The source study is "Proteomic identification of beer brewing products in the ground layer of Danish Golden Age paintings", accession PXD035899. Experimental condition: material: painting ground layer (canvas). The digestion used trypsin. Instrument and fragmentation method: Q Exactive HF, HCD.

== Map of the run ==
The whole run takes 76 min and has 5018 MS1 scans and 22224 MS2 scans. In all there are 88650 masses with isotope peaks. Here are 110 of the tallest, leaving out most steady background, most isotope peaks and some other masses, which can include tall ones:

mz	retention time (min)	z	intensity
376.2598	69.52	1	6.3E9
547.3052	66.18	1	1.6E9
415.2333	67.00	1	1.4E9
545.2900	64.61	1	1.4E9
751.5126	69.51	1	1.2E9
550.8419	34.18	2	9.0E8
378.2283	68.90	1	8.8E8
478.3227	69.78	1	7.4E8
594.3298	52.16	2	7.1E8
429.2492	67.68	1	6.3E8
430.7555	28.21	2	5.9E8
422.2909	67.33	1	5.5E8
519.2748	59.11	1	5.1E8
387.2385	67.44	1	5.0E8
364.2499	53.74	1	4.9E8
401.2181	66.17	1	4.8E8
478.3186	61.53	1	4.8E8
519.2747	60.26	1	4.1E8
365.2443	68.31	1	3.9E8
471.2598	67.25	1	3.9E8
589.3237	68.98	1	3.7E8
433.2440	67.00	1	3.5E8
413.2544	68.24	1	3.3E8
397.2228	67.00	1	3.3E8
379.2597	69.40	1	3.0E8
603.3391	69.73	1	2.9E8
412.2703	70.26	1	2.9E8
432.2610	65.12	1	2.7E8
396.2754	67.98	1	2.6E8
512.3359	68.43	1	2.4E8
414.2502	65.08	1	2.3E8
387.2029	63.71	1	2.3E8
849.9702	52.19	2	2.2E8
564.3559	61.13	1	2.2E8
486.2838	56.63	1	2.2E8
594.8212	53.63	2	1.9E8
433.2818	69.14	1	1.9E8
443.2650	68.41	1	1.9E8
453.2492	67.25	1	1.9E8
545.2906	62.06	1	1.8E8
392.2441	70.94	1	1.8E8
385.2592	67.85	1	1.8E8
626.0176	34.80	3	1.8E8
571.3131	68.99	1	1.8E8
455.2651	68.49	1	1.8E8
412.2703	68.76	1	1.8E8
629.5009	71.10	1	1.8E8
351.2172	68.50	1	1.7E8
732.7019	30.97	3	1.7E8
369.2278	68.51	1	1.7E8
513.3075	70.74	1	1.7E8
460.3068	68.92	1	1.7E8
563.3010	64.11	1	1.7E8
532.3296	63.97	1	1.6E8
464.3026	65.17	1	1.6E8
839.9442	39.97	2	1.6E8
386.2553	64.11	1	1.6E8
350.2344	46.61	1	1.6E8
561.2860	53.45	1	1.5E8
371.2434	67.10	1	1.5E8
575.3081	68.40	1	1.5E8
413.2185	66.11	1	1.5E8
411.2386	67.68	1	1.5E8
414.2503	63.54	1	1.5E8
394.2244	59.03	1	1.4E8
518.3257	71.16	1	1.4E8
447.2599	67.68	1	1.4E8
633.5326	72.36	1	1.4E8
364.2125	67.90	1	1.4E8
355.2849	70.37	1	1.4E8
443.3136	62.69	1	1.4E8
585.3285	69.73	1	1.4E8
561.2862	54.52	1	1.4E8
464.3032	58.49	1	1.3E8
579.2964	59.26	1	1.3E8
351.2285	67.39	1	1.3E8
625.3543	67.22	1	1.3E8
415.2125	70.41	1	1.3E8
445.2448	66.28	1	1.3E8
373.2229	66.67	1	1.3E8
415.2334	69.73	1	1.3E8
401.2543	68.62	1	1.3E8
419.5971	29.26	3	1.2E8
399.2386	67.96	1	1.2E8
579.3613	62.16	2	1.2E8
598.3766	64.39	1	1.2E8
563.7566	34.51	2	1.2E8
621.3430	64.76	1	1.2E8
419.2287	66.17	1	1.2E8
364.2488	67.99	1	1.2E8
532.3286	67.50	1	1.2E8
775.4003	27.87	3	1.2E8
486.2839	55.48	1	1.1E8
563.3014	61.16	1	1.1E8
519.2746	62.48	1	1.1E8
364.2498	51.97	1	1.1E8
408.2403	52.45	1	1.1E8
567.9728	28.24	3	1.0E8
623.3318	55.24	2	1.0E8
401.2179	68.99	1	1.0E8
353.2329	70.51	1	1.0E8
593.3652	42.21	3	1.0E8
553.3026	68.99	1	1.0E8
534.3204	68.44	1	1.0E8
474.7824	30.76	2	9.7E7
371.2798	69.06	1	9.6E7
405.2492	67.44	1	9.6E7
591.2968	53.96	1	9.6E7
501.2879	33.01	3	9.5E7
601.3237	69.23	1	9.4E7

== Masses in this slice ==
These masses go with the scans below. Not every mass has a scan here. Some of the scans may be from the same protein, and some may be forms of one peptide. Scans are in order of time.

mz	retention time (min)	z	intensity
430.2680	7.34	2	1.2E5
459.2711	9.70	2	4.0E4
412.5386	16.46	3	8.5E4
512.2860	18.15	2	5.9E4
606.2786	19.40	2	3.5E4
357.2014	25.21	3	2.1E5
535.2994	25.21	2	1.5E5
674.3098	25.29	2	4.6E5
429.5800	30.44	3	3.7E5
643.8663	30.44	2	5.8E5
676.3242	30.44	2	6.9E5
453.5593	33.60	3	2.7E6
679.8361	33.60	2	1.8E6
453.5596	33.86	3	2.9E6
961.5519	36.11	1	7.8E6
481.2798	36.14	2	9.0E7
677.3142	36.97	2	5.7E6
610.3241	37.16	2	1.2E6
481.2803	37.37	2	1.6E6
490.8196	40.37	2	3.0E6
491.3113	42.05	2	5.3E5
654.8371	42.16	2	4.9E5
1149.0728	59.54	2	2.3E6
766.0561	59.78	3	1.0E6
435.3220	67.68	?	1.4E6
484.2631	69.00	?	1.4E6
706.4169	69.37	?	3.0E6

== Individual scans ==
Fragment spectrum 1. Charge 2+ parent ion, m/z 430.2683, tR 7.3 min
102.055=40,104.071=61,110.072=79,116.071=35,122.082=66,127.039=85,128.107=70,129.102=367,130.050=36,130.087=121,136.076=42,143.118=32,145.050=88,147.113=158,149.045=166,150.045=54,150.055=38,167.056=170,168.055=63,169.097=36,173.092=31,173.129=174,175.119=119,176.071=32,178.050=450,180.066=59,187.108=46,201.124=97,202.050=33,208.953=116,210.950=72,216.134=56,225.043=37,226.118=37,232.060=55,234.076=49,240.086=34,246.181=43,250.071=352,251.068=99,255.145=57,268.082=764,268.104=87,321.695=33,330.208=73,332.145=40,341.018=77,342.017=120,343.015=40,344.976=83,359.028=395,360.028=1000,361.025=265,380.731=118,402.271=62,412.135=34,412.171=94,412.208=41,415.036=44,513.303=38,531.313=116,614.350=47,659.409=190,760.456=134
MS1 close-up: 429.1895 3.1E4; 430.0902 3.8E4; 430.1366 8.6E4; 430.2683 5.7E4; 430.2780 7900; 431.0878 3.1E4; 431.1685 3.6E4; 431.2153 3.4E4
Peak annotations:
ion	m/z
y1 +K	147.113
y2 +V	246.181
y4 +GV	402.271
y5 +E	531.313
y6 +K	659.409
y6^2	330.208
y7 +T	760.456
y7^2	380.731
b2 +VT	201.124
b6	614.350
y1-H2O	129.102
y1-NH3	130.087
y5-H2O	513.303
y6-NH3^2	321.695
a2	173.129
immonium E	102.055
Likeliest peptide: VTKEGVVK
Reliability: fairly high, 95%

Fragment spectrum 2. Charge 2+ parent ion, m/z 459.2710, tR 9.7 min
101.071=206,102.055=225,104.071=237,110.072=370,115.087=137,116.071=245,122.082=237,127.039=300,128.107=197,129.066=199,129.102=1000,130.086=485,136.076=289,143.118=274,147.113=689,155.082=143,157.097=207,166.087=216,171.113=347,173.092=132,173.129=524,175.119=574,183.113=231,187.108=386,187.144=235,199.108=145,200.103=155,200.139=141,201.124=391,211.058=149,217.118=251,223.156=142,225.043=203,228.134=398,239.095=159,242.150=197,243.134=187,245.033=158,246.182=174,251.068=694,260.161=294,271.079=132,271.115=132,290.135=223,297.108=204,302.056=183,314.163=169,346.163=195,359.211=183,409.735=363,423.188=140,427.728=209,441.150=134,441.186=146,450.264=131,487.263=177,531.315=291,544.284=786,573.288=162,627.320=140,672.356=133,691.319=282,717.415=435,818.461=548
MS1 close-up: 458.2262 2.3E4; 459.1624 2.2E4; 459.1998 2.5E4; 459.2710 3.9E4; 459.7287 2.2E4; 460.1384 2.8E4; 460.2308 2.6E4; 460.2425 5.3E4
Relative to scan 1, the neutral mass is about 58.01 Da heavier. The peaks in common include that scan's b2, y1, y2 and y5. Moved by the same mass, divided by the ion's charge: scan 1's b6 to 672.356, y6 to 717.415, y6^2 to 359.211, y7 to 818.461, y7^2 to 409.735.
Peak annotations:
ion	m/z
y1 +K	147.113
y2 +V	246.182
y5 +EGV	531.315
y6 +K(+58.01)	717.415
y6^2	359.211
y7 +T	818.461
y7^2	409.735
b2 +VT	201.124
b5 +K(+58.01)EG	573.288
b6 +V	672.356
y1-H2O	129.102
y1-NH3	130.086
b2-H2O	183.113
a2	173.129
precursor-H2O^2	450.264
immonium E	102.055
Likeliest peptide: VTK(+58.01)EGVVK
Reliability: medium, 75%

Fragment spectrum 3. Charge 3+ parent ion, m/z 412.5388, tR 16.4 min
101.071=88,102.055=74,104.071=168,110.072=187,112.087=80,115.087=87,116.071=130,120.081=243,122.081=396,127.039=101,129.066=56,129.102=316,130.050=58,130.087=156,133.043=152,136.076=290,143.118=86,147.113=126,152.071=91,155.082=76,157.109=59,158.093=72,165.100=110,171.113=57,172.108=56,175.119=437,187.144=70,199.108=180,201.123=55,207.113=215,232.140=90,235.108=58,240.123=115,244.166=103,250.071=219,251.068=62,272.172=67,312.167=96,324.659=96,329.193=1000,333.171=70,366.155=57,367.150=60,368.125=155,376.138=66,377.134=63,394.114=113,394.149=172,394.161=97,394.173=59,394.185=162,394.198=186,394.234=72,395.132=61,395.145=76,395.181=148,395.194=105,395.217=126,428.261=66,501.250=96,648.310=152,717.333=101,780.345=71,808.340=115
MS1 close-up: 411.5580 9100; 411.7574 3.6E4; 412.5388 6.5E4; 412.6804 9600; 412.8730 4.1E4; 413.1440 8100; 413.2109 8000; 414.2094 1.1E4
Peak annotations:
ion	m/z
y1 +R	175.119
y2 +G	232.140
y3 +P	329.193
y3^2	165.100
y4 +V	428.261
y8^2	501.250
b2 +SF	235.108
b5 +REQ	648.310
b5^2	324.659
b6 +C(+57.02)	808.340
y1-H2O	157.109
y1-NH3	158.093
y3-NH3	312.167
a2	207.113
a6	780.345
immonium Q	101.071
immonium E	102.055
immonium R-NH3	112.087
immonium F	120.081
immonium C(cam)	133.043
Likeliest peptide: SFREQC(+57.02)VPGR
Reliability: high, 99%

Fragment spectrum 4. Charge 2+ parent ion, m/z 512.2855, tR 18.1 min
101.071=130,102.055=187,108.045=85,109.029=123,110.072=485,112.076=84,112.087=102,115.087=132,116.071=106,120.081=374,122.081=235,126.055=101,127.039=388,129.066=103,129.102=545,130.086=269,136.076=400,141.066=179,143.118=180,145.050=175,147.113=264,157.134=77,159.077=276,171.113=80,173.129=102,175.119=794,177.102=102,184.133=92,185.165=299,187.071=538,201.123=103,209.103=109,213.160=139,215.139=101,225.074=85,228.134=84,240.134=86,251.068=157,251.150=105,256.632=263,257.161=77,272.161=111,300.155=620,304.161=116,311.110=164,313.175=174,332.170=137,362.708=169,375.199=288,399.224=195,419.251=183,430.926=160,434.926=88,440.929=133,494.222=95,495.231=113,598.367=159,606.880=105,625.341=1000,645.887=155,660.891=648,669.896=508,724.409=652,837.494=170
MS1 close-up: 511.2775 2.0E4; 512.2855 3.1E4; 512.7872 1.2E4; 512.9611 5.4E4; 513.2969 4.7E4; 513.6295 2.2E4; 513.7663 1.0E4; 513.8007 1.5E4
Peak annotations:
ion	m/z
y1 +R	175.119
y2 +Q(+0.98)	304.161
y3 +A	375.199
y4^2 +H	256.632
y5 +I	625.341
y5^2	313.175
y6 +V	724.409
y6^2	362.708
y7 +I	837.494
y7^2	419.251
b2 +GE	187.071
b3 +I	300.155
b4 +V	399.224
y4-NH3	495.231
a2	159.077
a3	272.161
int IV-CO	185.165
int HA	209.103
int IV	213.160
int IH	251.150
immonium E	102.055
immonium H	110.072
immonium R-NH3	112.087
Likeliest peptide: GEIVIHAQ(+0.98)R
Reliability: high, 99%

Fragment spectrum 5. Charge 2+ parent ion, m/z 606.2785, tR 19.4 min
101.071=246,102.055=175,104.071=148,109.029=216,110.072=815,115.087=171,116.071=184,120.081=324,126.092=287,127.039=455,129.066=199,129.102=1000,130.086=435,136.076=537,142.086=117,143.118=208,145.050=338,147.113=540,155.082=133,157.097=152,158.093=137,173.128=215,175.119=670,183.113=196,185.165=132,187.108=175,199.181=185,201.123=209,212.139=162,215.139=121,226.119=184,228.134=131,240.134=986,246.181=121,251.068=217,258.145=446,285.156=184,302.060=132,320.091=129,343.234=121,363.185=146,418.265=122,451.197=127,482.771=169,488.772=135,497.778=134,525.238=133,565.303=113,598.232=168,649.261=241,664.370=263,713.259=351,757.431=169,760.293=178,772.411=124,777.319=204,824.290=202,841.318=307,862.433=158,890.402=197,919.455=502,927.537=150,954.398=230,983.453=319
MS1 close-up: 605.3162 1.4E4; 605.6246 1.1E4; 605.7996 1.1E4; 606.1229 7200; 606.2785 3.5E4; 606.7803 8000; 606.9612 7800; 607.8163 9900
Peak annotations:
ion	m/z
y1 +K	147.113
y4 +SGC(+57.02)	451.197
y5 +M(+15.99)	598.232
y6 +D	713.259
y7 +Q	841.318
y8 +L	954.398
b3 +GSL	258.145
y1-H2O	129.102
y1-NH3	130.086
y6-CH4SO	649.261
y7-CH4SO	777.319
y7-NH3	824.290
y8-CH4SO	890.402
y9-H2O^2	525.238
b3-H2O	240.134
immonium Q	101.071
Likeliest peptide: GSLLQDM(+15.99)SGC(+57.02)K
Reliability: high, 99%

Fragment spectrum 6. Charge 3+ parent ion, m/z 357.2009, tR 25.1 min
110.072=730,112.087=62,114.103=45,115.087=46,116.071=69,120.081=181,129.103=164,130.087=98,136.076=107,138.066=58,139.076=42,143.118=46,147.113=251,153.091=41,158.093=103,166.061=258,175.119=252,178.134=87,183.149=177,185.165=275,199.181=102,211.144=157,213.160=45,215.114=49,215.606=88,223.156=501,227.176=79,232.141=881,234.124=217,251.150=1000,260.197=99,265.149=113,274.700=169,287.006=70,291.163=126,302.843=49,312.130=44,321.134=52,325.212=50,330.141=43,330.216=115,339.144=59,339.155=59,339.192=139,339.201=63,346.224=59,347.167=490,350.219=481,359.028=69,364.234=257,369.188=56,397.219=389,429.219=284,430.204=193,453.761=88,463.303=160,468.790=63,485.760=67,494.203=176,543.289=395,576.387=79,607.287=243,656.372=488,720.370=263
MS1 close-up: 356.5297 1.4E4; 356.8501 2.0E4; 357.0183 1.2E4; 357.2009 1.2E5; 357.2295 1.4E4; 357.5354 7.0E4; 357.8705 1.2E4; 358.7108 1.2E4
Peak annotations:
ion	m/z
y1 +R	175.119
y2 +G	232.141
y3 +D	347.167
y4 +M(+15.99)	494.203
y5 +L	607.287
y6 +I	720.370
y7^2 +H	429.219
y8^2 +L	485.760
b2 +VL	213.160
b3 +H	350.219
b4 +I	463.303
b5 +L	576.387
y1-NH3	158.093
y2-NH3	215.114
y3-NH3	330.141
y4-CH4SO	430.204
y5-CH4SO	543.289
y6-CH4SO	656.372
y7-CH4SO^2	397.219
y8-CH4SO^2	453.761
a2	185.165
int LHI	364.234
immonium H	110.072
immonium R-NH3	112.087
Likeliest peptide: VLHILM(+15.99)DGR
Reliability: high, 99%

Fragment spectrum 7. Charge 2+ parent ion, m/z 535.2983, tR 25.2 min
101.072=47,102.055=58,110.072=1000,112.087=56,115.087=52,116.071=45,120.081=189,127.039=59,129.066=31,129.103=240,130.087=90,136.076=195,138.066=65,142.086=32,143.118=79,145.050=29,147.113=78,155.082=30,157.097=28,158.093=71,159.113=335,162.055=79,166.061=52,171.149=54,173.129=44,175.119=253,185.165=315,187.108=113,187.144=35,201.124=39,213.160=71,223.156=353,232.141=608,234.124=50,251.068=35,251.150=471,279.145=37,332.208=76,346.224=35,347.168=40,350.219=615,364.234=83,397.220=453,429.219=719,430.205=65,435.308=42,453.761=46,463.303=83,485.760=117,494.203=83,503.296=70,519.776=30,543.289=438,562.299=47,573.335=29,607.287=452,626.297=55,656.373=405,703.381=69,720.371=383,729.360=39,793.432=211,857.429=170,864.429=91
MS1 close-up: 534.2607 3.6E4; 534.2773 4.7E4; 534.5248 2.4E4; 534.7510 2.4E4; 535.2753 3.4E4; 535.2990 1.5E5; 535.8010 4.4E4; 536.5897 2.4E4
The same neutral mass as scan 6, in a different charge state and at about the same time. Shared peaks include scan 6's y1, y2, y3, y4, y5, y6, y7^2 and y8^2.
Peak annotations:
ion	m/z
y1 +R	175.119
y2 +G	232.141
y3 +D	347.168
y4 +M(+15.99)	494.203
y5 +L	607.287
y6 +I	720.371
y7 +H	857.429
y7^2	429.219
y8^2 +L	485.760
b2 +VL	213.160
b3 +H	350.219
b4 +I	463.303
y1-NH3	158.093
y4-CH4SO	430.205
y5-CH4SO	543.289
y6-CH4SO	656.373
y7-CH4SO	793.432
y7-CH4SO^2	397.220
y8-CH4SO^2	453.761
b3-H2O	332.208
a2	185.165
a4	435.308
precursor-CH4SO^2	503.296
int LH-CO	223.156
int LH	251.150
int LHI	364.234
immonium H	110.072
immonium R-NH3	112.087
Likeliest peptide: VLHILM(+15.99)DGR
Reliability: high, 99%

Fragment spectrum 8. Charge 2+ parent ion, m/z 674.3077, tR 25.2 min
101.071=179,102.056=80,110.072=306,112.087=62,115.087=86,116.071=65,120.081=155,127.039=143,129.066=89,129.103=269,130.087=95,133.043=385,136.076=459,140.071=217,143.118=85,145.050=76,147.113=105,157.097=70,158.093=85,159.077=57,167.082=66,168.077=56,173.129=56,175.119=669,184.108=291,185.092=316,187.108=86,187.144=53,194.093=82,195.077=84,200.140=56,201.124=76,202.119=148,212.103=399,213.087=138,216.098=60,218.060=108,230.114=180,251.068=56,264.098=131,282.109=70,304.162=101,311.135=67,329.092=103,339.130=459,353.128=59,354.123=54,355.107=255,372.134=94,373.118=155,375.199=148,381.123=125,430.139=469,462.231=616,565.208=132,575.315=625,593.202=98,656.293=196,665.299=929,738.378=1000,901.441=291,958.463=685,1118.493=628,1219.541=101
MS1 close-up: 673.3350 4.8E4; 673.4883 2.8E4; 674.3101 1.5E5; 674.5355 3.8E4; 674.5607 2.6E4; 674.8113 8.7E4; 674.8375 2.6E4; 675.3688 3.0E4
Peak annotations:
ion	m/z
y1 +R	175.119
y2 +E	304.162
y3 +A	375.199
y4 +S	462.231
y5 +L	575.315
y6 +Y	738.378
y7 +Y	901.441
y8 +G	958.463
y9 +C(+57.02)	1118.493
y10 +T	1219.541
b2 +QT	230.114
y1-NH3	158.093
b2-H2O	212.103
b2-NH3	213.087
b3-H2O	372.134
b3-NH3	373.118
b4-NH3	430.139
b5-NH3	593.202
a1	101.071
a2	202.119
precursor-H2O^2	665.299
int SA	159.077
int LS-CO	173.129
int LS	201.124
int C(+57.02)G	218.060
int C(+57.02)GY	381.123
immonium E	102.056
immonium R-NH3	112.087
immonium C(cam)	133.043
immonium Y	136.076
Likeliest peptide: QTC(+57.02)GYYLSAER
Reliability: high, 99%

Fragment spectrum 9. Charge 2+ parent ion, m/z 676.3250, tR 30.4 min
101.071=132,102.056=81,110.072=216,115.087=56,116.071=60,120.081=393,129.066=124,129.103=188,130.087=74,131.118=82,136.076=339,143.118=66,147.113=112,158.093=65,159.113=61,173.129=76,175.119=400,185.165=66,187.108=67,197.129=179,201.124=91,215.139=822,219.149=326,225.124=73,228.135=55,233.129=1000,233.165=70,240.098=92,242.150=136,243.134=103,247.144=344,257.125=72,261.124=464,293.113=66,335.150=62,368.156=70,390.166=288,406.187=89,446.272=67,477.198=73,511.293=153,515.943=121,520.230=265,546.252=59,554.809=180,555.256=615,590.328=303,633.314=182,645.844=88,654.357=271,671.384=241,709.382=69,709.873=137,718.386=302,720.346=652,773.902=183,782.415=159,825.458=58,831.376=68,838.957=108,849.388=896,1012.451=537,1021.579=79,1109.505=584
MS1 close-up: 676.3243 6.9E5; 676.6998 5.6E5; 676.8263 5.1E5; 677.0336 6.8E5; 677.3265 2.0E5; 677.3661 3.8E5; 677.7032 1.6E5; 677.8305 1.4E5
Peak annotations:
ion	m/z
y1 +R	175.119
y2 +C(+57.02)	335.150
y3 +A	406.187
y4 +N	520.230
y5 +L	633.314
y6 +S	720.346
y7 +E	849.388
y8 +Y	1012.451
y9 +P	1109.505
y9^2	555.256
b2 +EI	243.134
y1-NH3	158.093
y7-H2O	831.376
y9-H2O^2	546.252
b2-H2O	225.124
a1	102.056
a2	215.139
int SL-CO	173.129
int SL	201.124
int LN	228.135
int PY-CO	233.129
int PY	261.124
int YE	293.113
int PYE	390.166
int PYES	477.198
immonium Y	136.076
Likeliest peptide: EIPYESLNAC(+57.02)R
Reliability: high, 99%

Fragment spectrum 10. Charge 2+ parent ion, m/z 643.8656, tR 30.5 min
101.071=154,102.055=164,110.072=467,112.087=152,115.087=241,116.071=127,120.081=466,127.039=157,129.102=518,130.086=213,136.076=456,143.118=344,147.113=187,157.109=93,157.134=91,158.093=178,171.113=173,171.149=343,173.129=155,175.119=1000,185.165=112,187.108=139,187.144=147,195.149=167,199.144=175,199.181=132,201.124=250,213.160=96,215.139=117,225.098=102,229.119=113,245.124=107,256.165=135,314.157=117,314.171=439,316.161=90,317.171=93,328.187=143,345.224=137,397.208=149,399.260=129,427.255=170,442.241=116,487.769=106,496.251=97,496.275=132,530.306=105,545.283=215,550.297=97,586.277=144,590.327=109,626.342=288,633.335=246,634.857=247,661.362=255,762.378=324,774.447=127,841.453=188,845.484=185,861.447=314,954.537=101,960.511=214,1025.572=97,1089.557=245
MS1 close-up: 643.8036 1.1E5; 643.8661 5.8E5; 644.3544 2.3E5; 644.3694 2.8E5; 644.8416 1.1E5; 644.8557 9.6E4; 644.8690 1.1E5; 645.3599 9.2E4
Peak annotations:
ion	m/z
y1 +R	175.119
y6	590.327
y7 +A	661.362
y8 +I	774.447
y9 +A	845.484
y10 +D	960.511
b2 +GL	171.113
b4 +RD	442.241
b9	841.453
b10 +I	954.537
b11 +A	1025.572
y1-H2O	157.109
y1-NH3	158.093
y2-NH3	245.124
y3-NH3	316.161
y11-NH3^2	550.297
b5-NH3	496.251
a2	143.118
precursor-H2O^2	634.857
int AIA	256.165
immonium R-NH3	112.087
Likeliest peptide: GLRDAIASGIASR
Reliability: high, 99%

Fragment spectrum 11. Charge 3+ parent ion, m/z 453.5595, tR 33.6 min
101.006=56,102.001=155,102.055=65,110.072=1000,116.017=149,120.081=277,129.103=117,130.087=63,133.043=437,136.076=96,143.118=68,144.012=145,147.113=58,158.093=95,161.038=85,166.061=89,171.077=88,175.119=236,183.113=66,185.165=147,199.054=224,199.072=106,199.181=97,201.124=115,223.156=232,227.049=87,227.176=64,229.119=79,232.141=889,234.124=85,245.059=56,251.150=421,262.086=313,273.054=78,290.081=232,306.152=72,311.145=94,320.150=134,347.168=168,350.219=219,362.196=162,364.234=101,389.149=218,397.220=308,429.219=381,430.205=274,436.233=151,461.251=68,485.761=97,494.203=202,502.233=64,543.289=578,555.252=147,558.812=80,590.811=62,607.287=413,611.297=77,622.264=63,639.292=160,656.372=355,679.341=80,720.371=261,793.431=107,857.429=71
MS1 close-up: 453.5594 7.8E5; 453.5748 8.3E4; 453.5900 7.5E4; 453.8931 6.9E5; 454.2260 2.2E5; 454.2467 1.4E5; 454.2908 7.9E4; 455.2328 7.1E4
Against scan 7, the neutral mass is about 289.07 Da heavier. Shared peaks include that scan's y2, y3, y4, y5, y6, y7, y7^2 and y8^2. Shifted by that mass: scan 7's b2 to 502.233 (b4 here), b3 to 639.292 (b5 here).
Peak annotations:
ion	m/z
y1 +R	175.119
y2 +G	232.141
y3 +D	347.168
y4 +M(+15.99)	494.203
y5 +L	607.287
y6 +I	720.371
y7 +H	857.429
y7^2	429.219
y8^2 +L	485.761
b2 +C(+57.02)E	290.081
b3 +V	389.149
b4 +L	502.233
b5 +H	639.292
b5^2	320.150
y1-NH3	158.093
y4-CH4SO	430.205
y5-CH4SO	543.289
y6-CH4SO	656.372
y7-CH4SO	793.431
y7-CH4SO^2	397.220
y10-H2O^2	590.811
b5-H2O^2	311.145
a1	133.043
a2	262.086
a5	611.297
int IL-CO	199.181
int EV-CO	201.124
int LH-CO	223.156
int IL	227.176
int EV	229.119
int LH	251.150
int VLH	350.219
int LHI	364.234
immonium E	102.055
immonium H	110.072
Likeliest peptide: C(+57.02)EVLHILM(+15.99)DGR
Reliability: high, 99%

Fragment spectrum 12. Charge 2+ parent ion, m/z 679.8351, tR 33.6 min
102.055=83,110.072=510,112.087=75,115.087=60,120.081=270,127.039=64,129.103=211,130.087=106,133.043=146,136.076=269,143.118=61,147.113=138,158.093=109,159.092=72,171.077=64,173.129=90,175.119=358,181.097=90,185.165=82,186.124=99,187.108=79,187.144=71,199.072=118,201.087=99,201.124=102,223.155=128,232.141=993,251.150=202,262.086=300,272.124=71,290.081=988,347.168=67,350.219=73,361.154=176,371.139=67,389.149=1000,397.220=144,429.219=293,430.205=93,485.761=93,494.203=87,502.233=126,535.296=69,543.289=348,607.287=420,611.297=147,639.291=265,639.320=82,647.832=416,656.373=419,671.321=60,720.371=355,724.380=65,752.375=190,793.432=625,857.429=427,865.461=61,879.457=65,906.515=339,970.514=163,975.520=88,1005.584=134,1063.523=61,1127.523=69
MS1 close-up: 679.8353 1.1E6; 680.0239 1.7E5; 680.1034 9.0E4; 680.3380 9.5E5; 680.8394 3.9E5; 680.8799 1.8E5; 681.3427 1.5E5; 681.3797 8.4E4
Same neutral mass as scan 11, at another charge and at about the same time. Recurring here: scan 11's y2, y3, y4, y5, y6, y7, y7^2 and y8^2.
Peak annotations:
ion	m/z
y1 +R	175.119
y2 +G	232.141
y3 +D	347.168
y4 +M(+15.99)	494.203
y5 +L	607.287
y6 +I	720.371
y7 +H	857.429
y7^2	429.219
y8 +L	970.514
y8^2	485.761
y9^2 +V	535.296
b2 +C(+57.02)E	290.081
b3 +V	389.149
b4 +L	502.233
b5 +H	639.291
b6 +I	752.375
b7 +L	865.461
b9 +M(+15.99)D	1127.523
y1-NH3	158.093
y4-CH4SO	430.205
y5-CH4SO	543.289
y6-CH4SO	656.373
y7-CH4SO	793.432
y7-CH4SO^2	397.220
y8-CH4SO	906.515
y9-CH4SO	1005.584
b3-H2O	371.139
b9-CH4SO	1063.523
a1	133.043
a2	262.086
a3	361.154
a5	611.297
a6	724.380
precursor-CH4SO^2	647.832
precursor-NH3^2	671.321
int LH-CO	223.155
int LH	251.150
int VLH	350.219
immonium E	102.055
immonium H	110.072
immonium R-NH3	112.087
Likeliest peptide: C(+57.02)EVLHILM(+15.99)DGR
Reliability: high, 99%

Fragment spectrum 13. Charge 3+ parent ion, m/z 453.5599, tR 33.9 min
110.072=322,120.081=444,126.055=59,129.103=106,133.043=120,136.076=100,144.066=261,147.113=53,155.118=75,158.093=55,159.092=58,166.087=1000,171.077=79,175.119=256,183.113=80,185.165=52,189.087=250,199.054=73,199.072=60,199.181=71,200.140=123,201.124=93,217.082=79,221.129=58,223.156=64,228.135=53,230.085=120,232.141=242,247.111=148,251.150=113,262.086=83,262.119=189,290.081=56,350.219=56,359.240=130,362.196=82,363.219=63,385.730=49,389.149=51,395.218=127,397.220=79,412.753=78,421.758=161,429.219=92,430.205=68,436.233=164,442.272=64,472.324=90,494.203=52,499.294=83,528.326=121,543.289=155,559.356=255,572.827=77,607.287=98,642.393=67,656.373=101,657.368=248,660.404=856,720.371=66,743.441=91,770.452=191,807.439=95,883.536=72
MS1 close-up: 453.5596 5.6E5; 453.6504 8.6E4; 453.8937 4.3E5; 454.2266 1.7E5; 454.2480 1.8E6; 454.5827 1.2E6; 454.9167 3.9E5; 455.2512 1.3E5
The same precursor as scan 11 and at about the same time. The peaks in common include that scan's b2, b3, y1, y2, y4, y5, y6 and y7^2.
Peak annotations:
ion	m/z
y1 +R	175.119
y2 +G	232.141
y4 +M(+15.99)D	494.203
y5 +L	607.287
y6 +I	720.371
y7^2 +H	429.219
b2 +C(+57.02)E	290.081
b3 +V	389.149
y1-NH3	158.093
y4-CH4SO	430.205
y5-CH4SO	543.289
y6-CH4SO	656.373
y7-CH4SO^2	397.220
a1	133.043
a2	262.086
immonium H	110.072
Likeliest peptide: C(+57.02)EVLHILM(+15.99)DGR
Reliability: high, 99%
Probable second peptide in the scan: DTFNLLEQRPK [z=3] - y1 147.113, b2 217.082, y4 528.326, y5 657.368, y6 770.452, y7 883.536

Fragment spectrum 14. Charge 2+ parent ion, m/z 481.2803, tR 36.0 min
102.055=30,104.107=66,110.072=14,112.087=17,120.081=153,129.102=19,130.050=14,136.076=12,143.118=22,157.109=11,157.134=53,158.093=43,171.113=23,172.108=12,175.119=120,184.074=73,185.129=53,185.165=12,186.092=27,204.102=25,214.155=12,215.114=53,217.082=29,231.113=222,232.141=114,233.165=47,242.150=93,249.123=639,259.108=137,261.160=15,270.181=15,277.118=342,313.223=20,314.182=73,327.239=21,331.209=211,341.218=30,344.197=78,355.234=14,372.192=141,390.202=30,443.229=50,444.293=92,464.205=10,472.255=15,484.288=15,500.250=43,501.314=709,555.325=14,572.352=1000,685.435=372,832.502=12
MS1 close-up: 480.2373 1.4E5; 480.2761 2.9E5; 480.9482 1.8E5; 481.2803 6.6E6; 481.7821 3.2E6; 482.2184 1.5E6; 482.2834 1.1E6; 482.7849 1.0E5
Peak annotations:
ion	m/z
y1 +R	175.119
y2 +G	232.141
y3 +V	331.209
y4 +I	444.293
y5 +G	501.314
y6 +A	572.352
y7 +I	685.435
y8 +F	832.502
b2 +EF	277.118
b3 +I	390.202
y1-H2O	157.109
y1-NH3	158.093
y2-NH3	215.114
y3-NH3	314.182
y5-NH3	484.288
y6-NH3	555.325
b2-H2O	259.108
b3-H2O	372.192
b4-H2O	443.229
b5-H2O	500.250
a1	102.055
a2	249.123
int GI-CO	143.118
int IA-CO	157.134
int GI	171.113
int IA	185.129
int FI-CO	233.165
int IAG	242.150
int FI	261.160
int GIV	270.181
int AGIV	341.218
int IAGI	355.234
immonium R-NH3	112.087
immonium F	120.081
Likeliest peptide: EFIAGIVGR
Reliability: high, 99%

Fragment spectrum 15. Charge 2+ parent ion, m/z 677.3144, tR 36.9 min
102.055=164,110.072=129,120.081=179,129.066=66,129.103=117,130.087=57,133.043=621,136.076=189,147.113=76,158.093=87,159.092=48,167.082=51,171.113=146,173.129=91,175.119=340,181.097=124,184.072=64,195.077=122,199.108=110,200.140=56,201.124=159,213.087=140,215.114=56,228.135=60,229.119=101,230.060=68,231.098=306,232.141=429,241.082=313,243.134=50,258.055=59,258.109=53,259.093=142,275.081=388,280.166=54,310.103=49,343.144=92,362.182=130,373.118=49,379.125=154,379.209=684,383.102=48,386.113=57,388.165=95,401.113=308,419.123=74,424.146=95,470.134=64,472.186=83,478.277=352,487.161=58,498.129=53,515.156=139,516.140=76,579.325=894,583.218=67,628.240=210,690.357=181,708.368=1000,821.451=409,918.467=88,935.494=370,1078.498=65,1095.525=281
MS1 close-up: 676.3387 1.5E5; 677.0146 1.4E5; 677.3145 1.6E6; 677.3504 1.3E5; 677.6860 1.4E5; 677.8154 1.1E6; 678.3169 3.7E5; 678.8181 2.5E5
Peak annotations:
ion	m/z
y1 +R	175.119
y2 +G	232.141
y3 +F	379.209
y4 +V	478.277
y5 +T	579.325
y6 +E	708.368
y7 +L	821.451
y8 +N	935.494
y9 +C(+57.02)	1095.525
b2 +EE	259.093
b3 +C(+57.02)	419.123
y1-NH3	158.093
y2-NH3	215.114
y3-NH3	362.182
y6-H2O	690.357
y8-NH3	918.467
y9-NH3	1078.498
b2-H2O	241.082
b3-H2O	401.113
b4-H2O	515.156
b4-NH3	516.140
b5-H2O	628.240
a1	102.055
a2	231.098
int TV-CO	173.129
int NL-CO	200.140
int TV	201.124
int NL	228.135
int LE	243.134
int C(+57.02)N	275.081
int C(+57.02)NL	388.165
immonium F	120.081
immonium C(cam)	133.043
Likeliest peptide: EEC(+57.02)NLETVFGR
Reliability: high, 99%

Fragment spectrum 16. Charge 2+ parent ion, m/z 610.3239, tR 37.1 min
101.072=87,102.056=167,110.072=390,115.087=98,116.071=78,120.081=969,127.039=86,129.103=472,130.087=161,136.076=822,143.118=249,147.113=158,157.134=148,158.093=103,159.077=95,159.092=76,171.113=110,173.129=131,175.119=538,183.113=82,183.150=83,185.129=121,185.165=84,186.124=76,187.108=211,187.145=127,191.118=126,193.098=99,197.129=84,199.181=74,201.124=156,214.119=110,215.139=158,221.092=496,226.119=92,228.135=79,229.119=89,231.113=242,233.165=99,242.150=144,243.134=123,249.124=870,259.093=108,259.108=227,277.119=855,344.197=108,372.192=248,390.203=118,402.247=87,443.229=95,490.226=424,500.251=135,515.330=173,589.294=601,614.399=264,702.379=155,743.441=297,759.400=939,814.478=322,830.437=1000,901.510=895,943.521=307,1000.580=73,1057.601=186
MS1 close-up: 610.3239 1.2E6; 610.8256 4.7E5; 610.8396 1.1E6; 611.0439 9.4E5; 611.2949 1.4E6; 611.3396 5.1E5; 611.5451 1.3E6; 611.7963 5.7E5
Against scan 14, this peptide measures about 258.09 Da heavier. Shared peaks include that scan's b2 and b3. Moved by the same mass: scan 14's y2 to 490.226 (y4 here), y3 to 589.294 (y5 here), y4 to 702.379 (y6 here), y5 to 759.400 (y7 here), y6 to 830.437 (y8 here).
Peak annotations:
ion	m/z
y4	490.226
y5 +V	589.294
y6 +I	702.379
y7 +G	759.400
y8 +A	830.437
b2 +EF	277.119
b3 +I	390.203
y2-H2O	259.093
b2-H2O	259.108
b3-H2O	372.192
b4-H2O	443.229
b5-H2O	500.251
a1	102.056
a2	249.124
int GI-CO	143.118
int IA-CO	157.134
int GI	171.113
int IA	185.129
int IAG	242.150
immonium F	120.081
Likeliest peptide: EFIAGIVGREE
Reliability: high, 99%

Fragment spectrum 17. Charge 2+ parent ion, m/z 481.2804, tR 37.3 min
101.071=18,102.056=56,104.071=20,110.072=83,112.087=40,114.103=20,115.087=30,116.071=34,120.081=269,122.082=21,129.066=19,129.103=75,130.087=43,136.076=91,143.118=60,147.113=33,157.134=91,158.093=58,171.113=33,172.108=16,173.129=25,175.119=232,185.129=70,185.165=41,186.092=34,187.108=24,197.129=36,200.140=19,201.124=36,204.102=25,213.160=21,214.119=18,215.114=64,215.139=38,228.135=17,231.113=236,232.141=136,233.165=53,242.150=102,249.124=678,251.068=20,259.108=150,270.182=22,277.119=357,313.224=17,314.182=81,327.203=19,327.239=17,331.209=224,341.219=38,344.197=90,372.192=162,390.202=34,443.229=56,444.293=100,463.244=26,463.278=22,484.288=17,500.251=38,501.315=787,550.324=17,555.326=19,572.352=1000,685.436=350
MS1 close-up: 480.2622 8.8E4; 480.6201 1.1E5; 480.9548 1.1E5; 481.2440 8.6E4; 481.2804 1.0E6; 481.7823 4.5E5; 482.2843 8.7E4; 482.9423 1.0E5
Same precursor as scan 14. Shared peaks include scan 14's b3, y1, y2, y3, y4, y5, y6 and y7.
Peak annotations:
ion	m/z
y1 +R	175.119
y2 +G	232.141
y3 +V	331.209
y4 +I	444.293
y5 +G	501.315
y6 +A	572.352
y7 +I	685.436
b2 +EF	277.119
b3 +I	390.202
y1-NH3	158.093
y2-NH3	215.114
y3-NH3	314.182
y5-NH3	484.288
y6-NH3	555.326
b2-H2O	259.108
b3-H2O	372.192
b4-H2O	443.229
b5-H2O	500.251
a1	102.056
a2	249.124
int AG-CO	101.071
int AG	129.066
int GI-CO	143.118
int IA-CO	157.134
int GI	171.113
int IA	185.129
int IV-CO	185.165
int IV	213.160
int IAG	242.150
int GIV	270.182
int GIVG	327.203
int AGIV	341.219
immonium R-NH3	112.087
immonium F	120.081
Likeliest peptide: EFIAGIVGR
Reliability: high, 99%

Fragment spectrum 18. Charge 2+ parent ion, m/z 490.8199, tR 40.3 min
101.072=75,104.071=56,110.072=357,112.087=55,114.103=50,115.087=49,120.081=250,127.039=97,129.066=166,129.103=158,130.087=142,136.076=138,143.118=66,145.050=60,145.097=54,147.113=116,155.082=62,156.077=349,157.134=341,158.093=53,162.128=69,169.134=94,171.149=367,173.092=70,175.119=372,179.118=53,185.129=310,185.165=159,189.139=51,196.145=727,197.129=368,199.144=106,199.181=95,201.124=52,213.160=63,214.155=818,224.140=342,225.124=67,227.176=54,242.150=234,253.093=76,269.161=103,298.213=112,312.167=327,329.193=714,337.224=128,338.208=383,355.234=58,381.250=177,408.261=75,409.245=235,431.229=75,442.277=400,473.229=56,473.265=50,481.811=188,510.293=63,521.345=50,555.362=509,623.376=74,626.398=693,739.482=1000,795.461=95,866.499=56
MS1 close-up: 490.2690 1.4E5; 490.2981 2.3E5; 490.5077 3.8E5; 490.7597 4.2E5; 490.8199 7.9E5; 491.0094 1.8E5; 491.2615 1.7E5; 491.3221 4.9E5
Peak annotations:
ion	m/z
y1 +R	175.119
y3 +PG	329.193
y4 +I	442.277
y5 +L	555.362
y6 +A	626.398
y7 +L	739.482
b2 +QI	242.150
b3 +L	355.234
y1-NH3	158.093
y3-NH3	312.167
b2-H2O	224.140
b2-NH3	225.124
b3-H2O	337.224
b3-NH3	338.208
b4-H2O	408.261
b4-NH3	409.245
b5-H2O	521.345
a1	101.072
a2	214.155
precursor-H2O^2	481.811
int PG	155.082
int LA-CO	157.134
int LA	185.129
int IL-CO	199.181
int IL	227.176
int ILA	298.213
int LIPG	381.250
immonium R-NH3	112.087
Likeliest peptide: QILALIPGR
Reliability: high, 99%

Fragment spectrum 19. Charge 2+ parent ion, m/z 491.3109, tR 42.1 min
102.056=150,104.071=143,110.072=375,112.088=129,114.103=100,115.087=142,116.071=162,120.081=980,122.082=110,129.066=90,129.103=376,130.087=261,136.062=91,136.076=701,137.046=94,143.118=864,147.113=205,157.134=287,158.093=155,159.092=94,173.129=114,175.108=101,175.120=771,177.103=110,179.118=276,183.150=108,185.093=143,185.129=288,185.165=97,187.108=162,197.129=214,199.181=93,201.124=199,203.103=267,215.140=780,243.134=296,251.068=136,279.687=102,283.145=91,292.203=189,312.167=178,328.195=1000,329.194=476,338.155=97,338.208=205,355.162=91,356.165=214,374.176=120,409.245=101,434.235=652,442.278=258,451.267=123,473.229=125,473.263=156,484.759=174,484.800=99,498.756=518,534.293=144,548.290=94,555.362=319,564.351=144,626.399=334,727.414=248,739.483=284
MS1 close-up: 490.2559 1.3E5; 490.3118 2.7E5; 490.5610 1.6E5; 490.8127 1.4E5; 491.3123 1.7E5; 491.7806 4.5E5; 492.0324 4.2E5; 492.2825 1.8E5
Compared with scan 18, the neutral mass is about 0.98 Da heavier. Shared peaks include scan 18's y1, y3, y4, y5, y6 and y7. Moved by the same mass: that scan's b2 to 243.134.
Peak annotations:
ion	m/z
y1 +R	175.120
y3 +PG	329.194
y4 +I	442.278
y5 +L	555.362
y6 +A	626.399
y7 +L	739.483
b2 +Q(+0.98)I	243.134
y1-NH3	158.093
y3-NH3	312.167
b3-H2O	338.208
b4-H2O	409.245
a1	102.056
a2	215.140
immonium R-NH3	112.088
Likeliest peptide: Q(+0.98)ILALIPGR
Reliability: high, 98%

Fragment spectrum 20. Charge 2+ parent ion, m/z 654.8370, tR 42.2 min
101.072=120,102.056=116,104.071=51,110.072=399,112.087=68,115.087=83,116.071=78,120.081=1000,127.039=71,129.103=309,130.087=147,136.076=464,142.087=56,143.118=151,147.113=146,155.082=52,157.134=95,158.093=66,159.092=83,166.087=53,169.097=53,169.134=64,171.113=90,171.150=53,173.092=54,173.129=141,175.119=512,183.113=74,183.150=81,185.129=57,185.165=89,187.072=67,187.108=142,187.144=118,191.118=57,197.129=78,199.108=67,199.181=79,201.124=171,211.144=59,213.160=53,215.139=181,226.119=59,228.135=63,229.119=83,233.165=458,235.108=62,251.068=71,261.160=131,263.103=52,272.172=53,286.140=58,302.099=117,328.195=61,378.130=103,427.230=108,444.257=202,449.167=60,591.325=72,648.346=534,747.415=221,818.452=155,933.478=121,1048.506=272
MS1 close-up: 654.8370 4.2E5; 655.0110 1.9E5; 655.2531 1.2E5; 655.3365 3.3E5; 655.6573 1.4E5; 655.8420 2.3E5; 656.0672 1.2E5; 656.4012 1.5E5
Peak annotations:
ion	m/z
y1 +R	175.119
y4 +PTA	444.257
y5 +F	591.325
y6 +G	648.346
y7 +V	747.415
y8 +A	818.452
y9 +D	933.478
y10 +D	1048.506
b2 +LF	261.160
y1-NH3	158.093
y4-NH3	427.230
a2	233.165
int AV-CO	143.118
int TA-H2O	155.082
int AV	171.113
int TA	173.092
int DA	187.072
int PT	199.108
int AVG	228.135
int FD-CO	235.108
int FD	263.103
int DAV	286.140
int DDA	302.099
int FDD	378.130
int FDDA	449.167
immonium R-NH3	112.087
immonium F	120.081
Likeliest peptide: LFDDAVGFPTAR
Reliability: high, 99%

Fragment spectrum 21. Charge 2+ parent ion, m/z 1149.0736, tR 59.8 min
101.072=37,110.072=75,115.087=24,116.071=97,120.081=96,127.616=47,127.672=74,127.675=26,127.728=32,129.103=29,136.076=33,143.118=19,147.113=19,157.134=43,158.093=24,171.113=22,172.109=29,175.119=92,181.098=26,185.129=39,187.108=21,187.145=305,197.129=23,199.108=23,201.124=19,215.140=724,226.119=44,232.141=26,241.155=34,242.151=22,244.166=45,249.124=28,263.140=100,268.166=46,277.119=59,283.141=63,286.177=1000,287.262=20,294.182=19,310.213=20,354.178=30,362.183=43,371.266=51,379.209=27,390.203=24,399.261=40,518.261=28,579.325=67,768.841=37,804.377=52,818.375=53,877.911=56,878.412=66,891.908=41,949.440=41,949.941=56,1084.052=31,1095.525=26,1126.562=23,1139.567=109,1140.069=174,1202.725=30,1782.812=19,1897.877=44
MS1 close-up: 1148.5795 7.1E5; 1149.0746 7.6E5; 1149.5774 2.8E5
Peak annotations:
ion	m/z
y1 +R	175.119
y2 +G	232.141
y3 +F	379.209
y5 +TV	579.325
y9	1095.525
y19^2	1084.052
b2 +EF	277.119
b3 +I	390.203
b5 +AG	518.261
y1-NH3	158.093
y3-NH3	362.183
a2	249.124
precursor-H2O^2	1139.567
precursor-NH3^2	1140.069
immonium F	120.081
Likeliest peptide: EFIAGIVGREEC(+57.02)NLETVFGR isolated at M+1
Reliability: fairly high, 85%
Lower-ranked matches: EFIAGIVGREEC(+57.02)N(+0.98)LETVFGR - very low, 5%
The 1 Da shift has two readings: isotope or deamidation.

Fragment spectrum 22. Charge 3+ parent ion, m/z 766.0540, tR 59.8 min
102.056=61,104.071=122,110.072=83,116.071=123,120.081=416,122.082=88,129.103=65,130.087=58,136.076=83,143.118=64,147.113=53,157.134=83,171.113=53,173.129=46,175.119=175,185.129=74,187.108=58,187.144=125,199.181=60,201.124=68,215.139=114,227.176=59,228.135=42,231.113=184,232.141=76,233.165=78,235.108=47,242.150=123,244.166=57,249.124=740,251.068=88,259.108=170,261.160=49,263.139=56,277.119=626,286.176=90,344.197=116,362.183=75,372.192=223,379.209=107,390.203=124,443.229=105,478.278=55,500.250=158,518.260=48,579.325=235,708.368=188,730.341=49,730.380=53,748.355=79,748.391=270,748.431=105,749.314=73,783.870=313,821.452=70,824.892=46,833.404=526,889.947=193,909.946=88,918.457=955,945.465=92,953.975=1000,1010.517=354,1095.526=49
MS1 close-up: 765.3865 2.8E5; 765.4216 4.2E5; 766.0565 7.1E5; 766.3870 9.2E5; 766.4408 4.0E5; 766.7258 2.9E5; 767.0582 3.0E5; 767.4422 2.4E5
Against scan 15, this peptide measures about 942.53 Da heavier. The peaks in common include scan 15's y1, y2, y3, y4, y5, y6, y7 and y9.
Peak annotations:
ion	m/z
y1 +R	175.119
y2 +G	232.141
y3 +F	379.209
y4 +V	478.278
y5 +T	579.325
y6 +E	708.368
y7 +L	821.452
y9 +C(+57.02)N	1095.526
y13^2	783.870
y14^2 +V	833.404
y15^2 +I	889.947
y16^2 +G	918.457
y17^2 +A	953.975
y18^2 +I	1010.517
b2 +EF	277.119
b3 +I	390.203
b5 +AG	518.260
b16^2	909.946
y3-NH3	362.183
y14-NH3^2	824.892
y17-NH3^2	945.465
b2-H2O	259.108
b3-H2O	372.192
b4-H2O	443.229
b5-H2O	500.250
a1	102.056
a2	249.124
int GI-CO	143.118
int IA-CO	157.134
int GI	171.113
int TV-CO	173.129
int IA	185.129
int TV	201.124
int NL	228.135
int FI-CO	233.165
int IAG	242.150
int FI	261.160
immonium F	120.081
Likeliest peptide: EFIAGIVGREEC(+57.02)NLETVFGR
Reliability: high, 99%

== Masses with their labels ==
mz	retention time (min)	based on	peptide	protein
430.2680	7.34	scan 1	VTKEGVVK	Bifunctional inhibitor/plant lipid transfer protein/seed storage helical domain-containing protein (A0A9R1KDG4)
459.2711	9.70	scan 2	VTK(+58.01)EGVVK (uncertain)	Bifunctional inhibitor/plant lipid transfer protein/seed storage helical domain-containing protein (A0A9R1KDG4), if the peptide is right
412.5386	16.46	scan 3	SFREQC(+57.02)VPGR	a variant or close relative of Bifunctional inhibitor/plant lipid transfer protein/seed storage helical domain-containing protein (A0A9R1KDG4)
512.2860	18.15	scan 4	GEIVIHAQ(+0.98)R	Alanine aminotransferase 2 (A0A3B5YT90)
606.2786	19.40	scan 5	GSLLQDM(+15.99)SGC(+57.02)K	a variant or close relative of Bifunctional inhibitor/plant lipid transfer protein/seed storage helical domain-containing protein (A0A9R1KDG4)
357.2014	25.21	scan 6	VLHILM(+15.99)DGR	Bifunctional inhibitor/plant lipid transfer protein/seed storage helical domain-containing protein (A0A9R1KDG4)
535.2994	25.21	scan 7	VLHILM(+15.99)DGR	Bifunctional inhibitor/plant lipid transfer protein/seed storage helical domain-containing protein (A0A9R1KDG4)
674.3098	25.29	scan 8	QTC(+57.02)GYYLSAER	Bifunctional inhibitor/plant lipid transfer protein/seed storage helical domain-containing protein (A0A9R1KDG4)
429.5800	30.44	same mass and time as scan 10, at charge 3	GLRDAIASGIASR	Alanine aminotransferase 2 (A0A3B5YT90)
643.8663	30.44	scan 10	GLRDAIASGIASR	Alanine aminotransferase 2 (A0A3B5YT90)
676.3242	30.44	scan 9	EIPYESLNAC(+57.02)R	Bifunctional inhibitor/plant lipid transfer protein/seed storage helical domain-containing protein (A0A9R1KDG4)
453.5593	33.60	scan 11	C(+57.02)EVLHILM(+15.99)DGR	Bifunctional inhibitor/plant lipid transfer protein/seed storage helical domain-containing protein (A0A9R1KDG4)
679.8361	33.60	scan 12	C(+57.02)EVLHILM(+15.99)DGR	Bifunctional inhibitor/plant lipid transfer protein/seed storage helical domain-containing protein (A0A9R1KDG4)
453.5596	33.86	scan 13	C(+57.02)EVLHILM(+15.99)DGR	Bifunctional inhibitor/plant lipid transfer protein/seed storage helical domain-containing protein (A0A9R1KDG4)
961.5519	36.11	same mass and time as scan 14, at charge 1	EFIAGIVGR	Bifunctional inhibitor/plant lipid transfer protein/seed storage helical domain-containing protein (A0A9R1KDG4)
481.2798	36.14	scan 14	EFIAGIVGR	Bifunctional inhibitor/plant lipid transfer protein/seed storage helical domain-containing protein (A0A9R1KDG4)
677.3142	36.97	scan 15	EEC(+57.02)NLETVFGR	Bifunctional inhibitor/plant lipid transfer protein/seed storage helical domain-containing protein (A0A9R1KDG4)
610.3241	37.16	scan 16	EFIAGIVGREE	Bifunctional inhibitor/plant lipid transfer protein/seed storage helical domain-containing protein (A0A9R1KDG4)
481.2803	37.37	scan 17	EFIAGIVGR	Bifunctional inhibitor/plant lipid transfer protein/seed storage helical domain-containing protein (A0A9R1KDG4)
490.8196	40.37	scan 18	QILALIPGR	Alanine aminotransferase 2 (A0A3B5YT90)
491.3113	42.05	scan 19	Q(+0.98)ILALIPGR	Alanine aminotransferase 2 (A0A3B5YT90)
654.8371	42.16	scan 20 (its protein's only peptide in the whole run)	LFDDAVGFPTAR	Chloroplast small heat shock protein (Q9SBB7) (rests on one peptide)
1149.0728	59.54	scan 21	EFIAGIVGREEC(+57.02)NLETVFGR isolated at M+1	Bifunctional inhibitor/plant lipid transfer protein/seed storage helical domain-containing protein (A0A9R1KDG4)
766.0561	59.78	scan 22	EFIAGIVGREEC(+57.02)NLETVFGR	Bifunctional inhibitor/plant lipid transfer protein/seed storage helical domain-containing protein (A0A9R1KDG4)
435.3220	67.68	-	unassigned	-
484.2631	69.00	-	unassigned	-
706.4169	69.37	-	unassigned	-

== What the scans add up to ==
- Scans 1, 3, 5, 6, 7, 8, 9, 11, 12, 13, 14, 15, 16, 17, 21 and 22: 11 peptides of Bifunctional inhibitor/plant lipid transfer protein/seed storage helical domain-containing protein (CFC21_058462, A0A9R1KDG4, Triticum aestivum) or of its close relatives. Scan 2 may belong here too.
- Scans 4, 10, 18 and 19: 3 peptides of Alanine aminotransferase 2 (LOC123111103, A0A3B5YT90, Triticum aestivum). These scans cover residues 23-31, 99-107 and 120-132 of its 482 residues.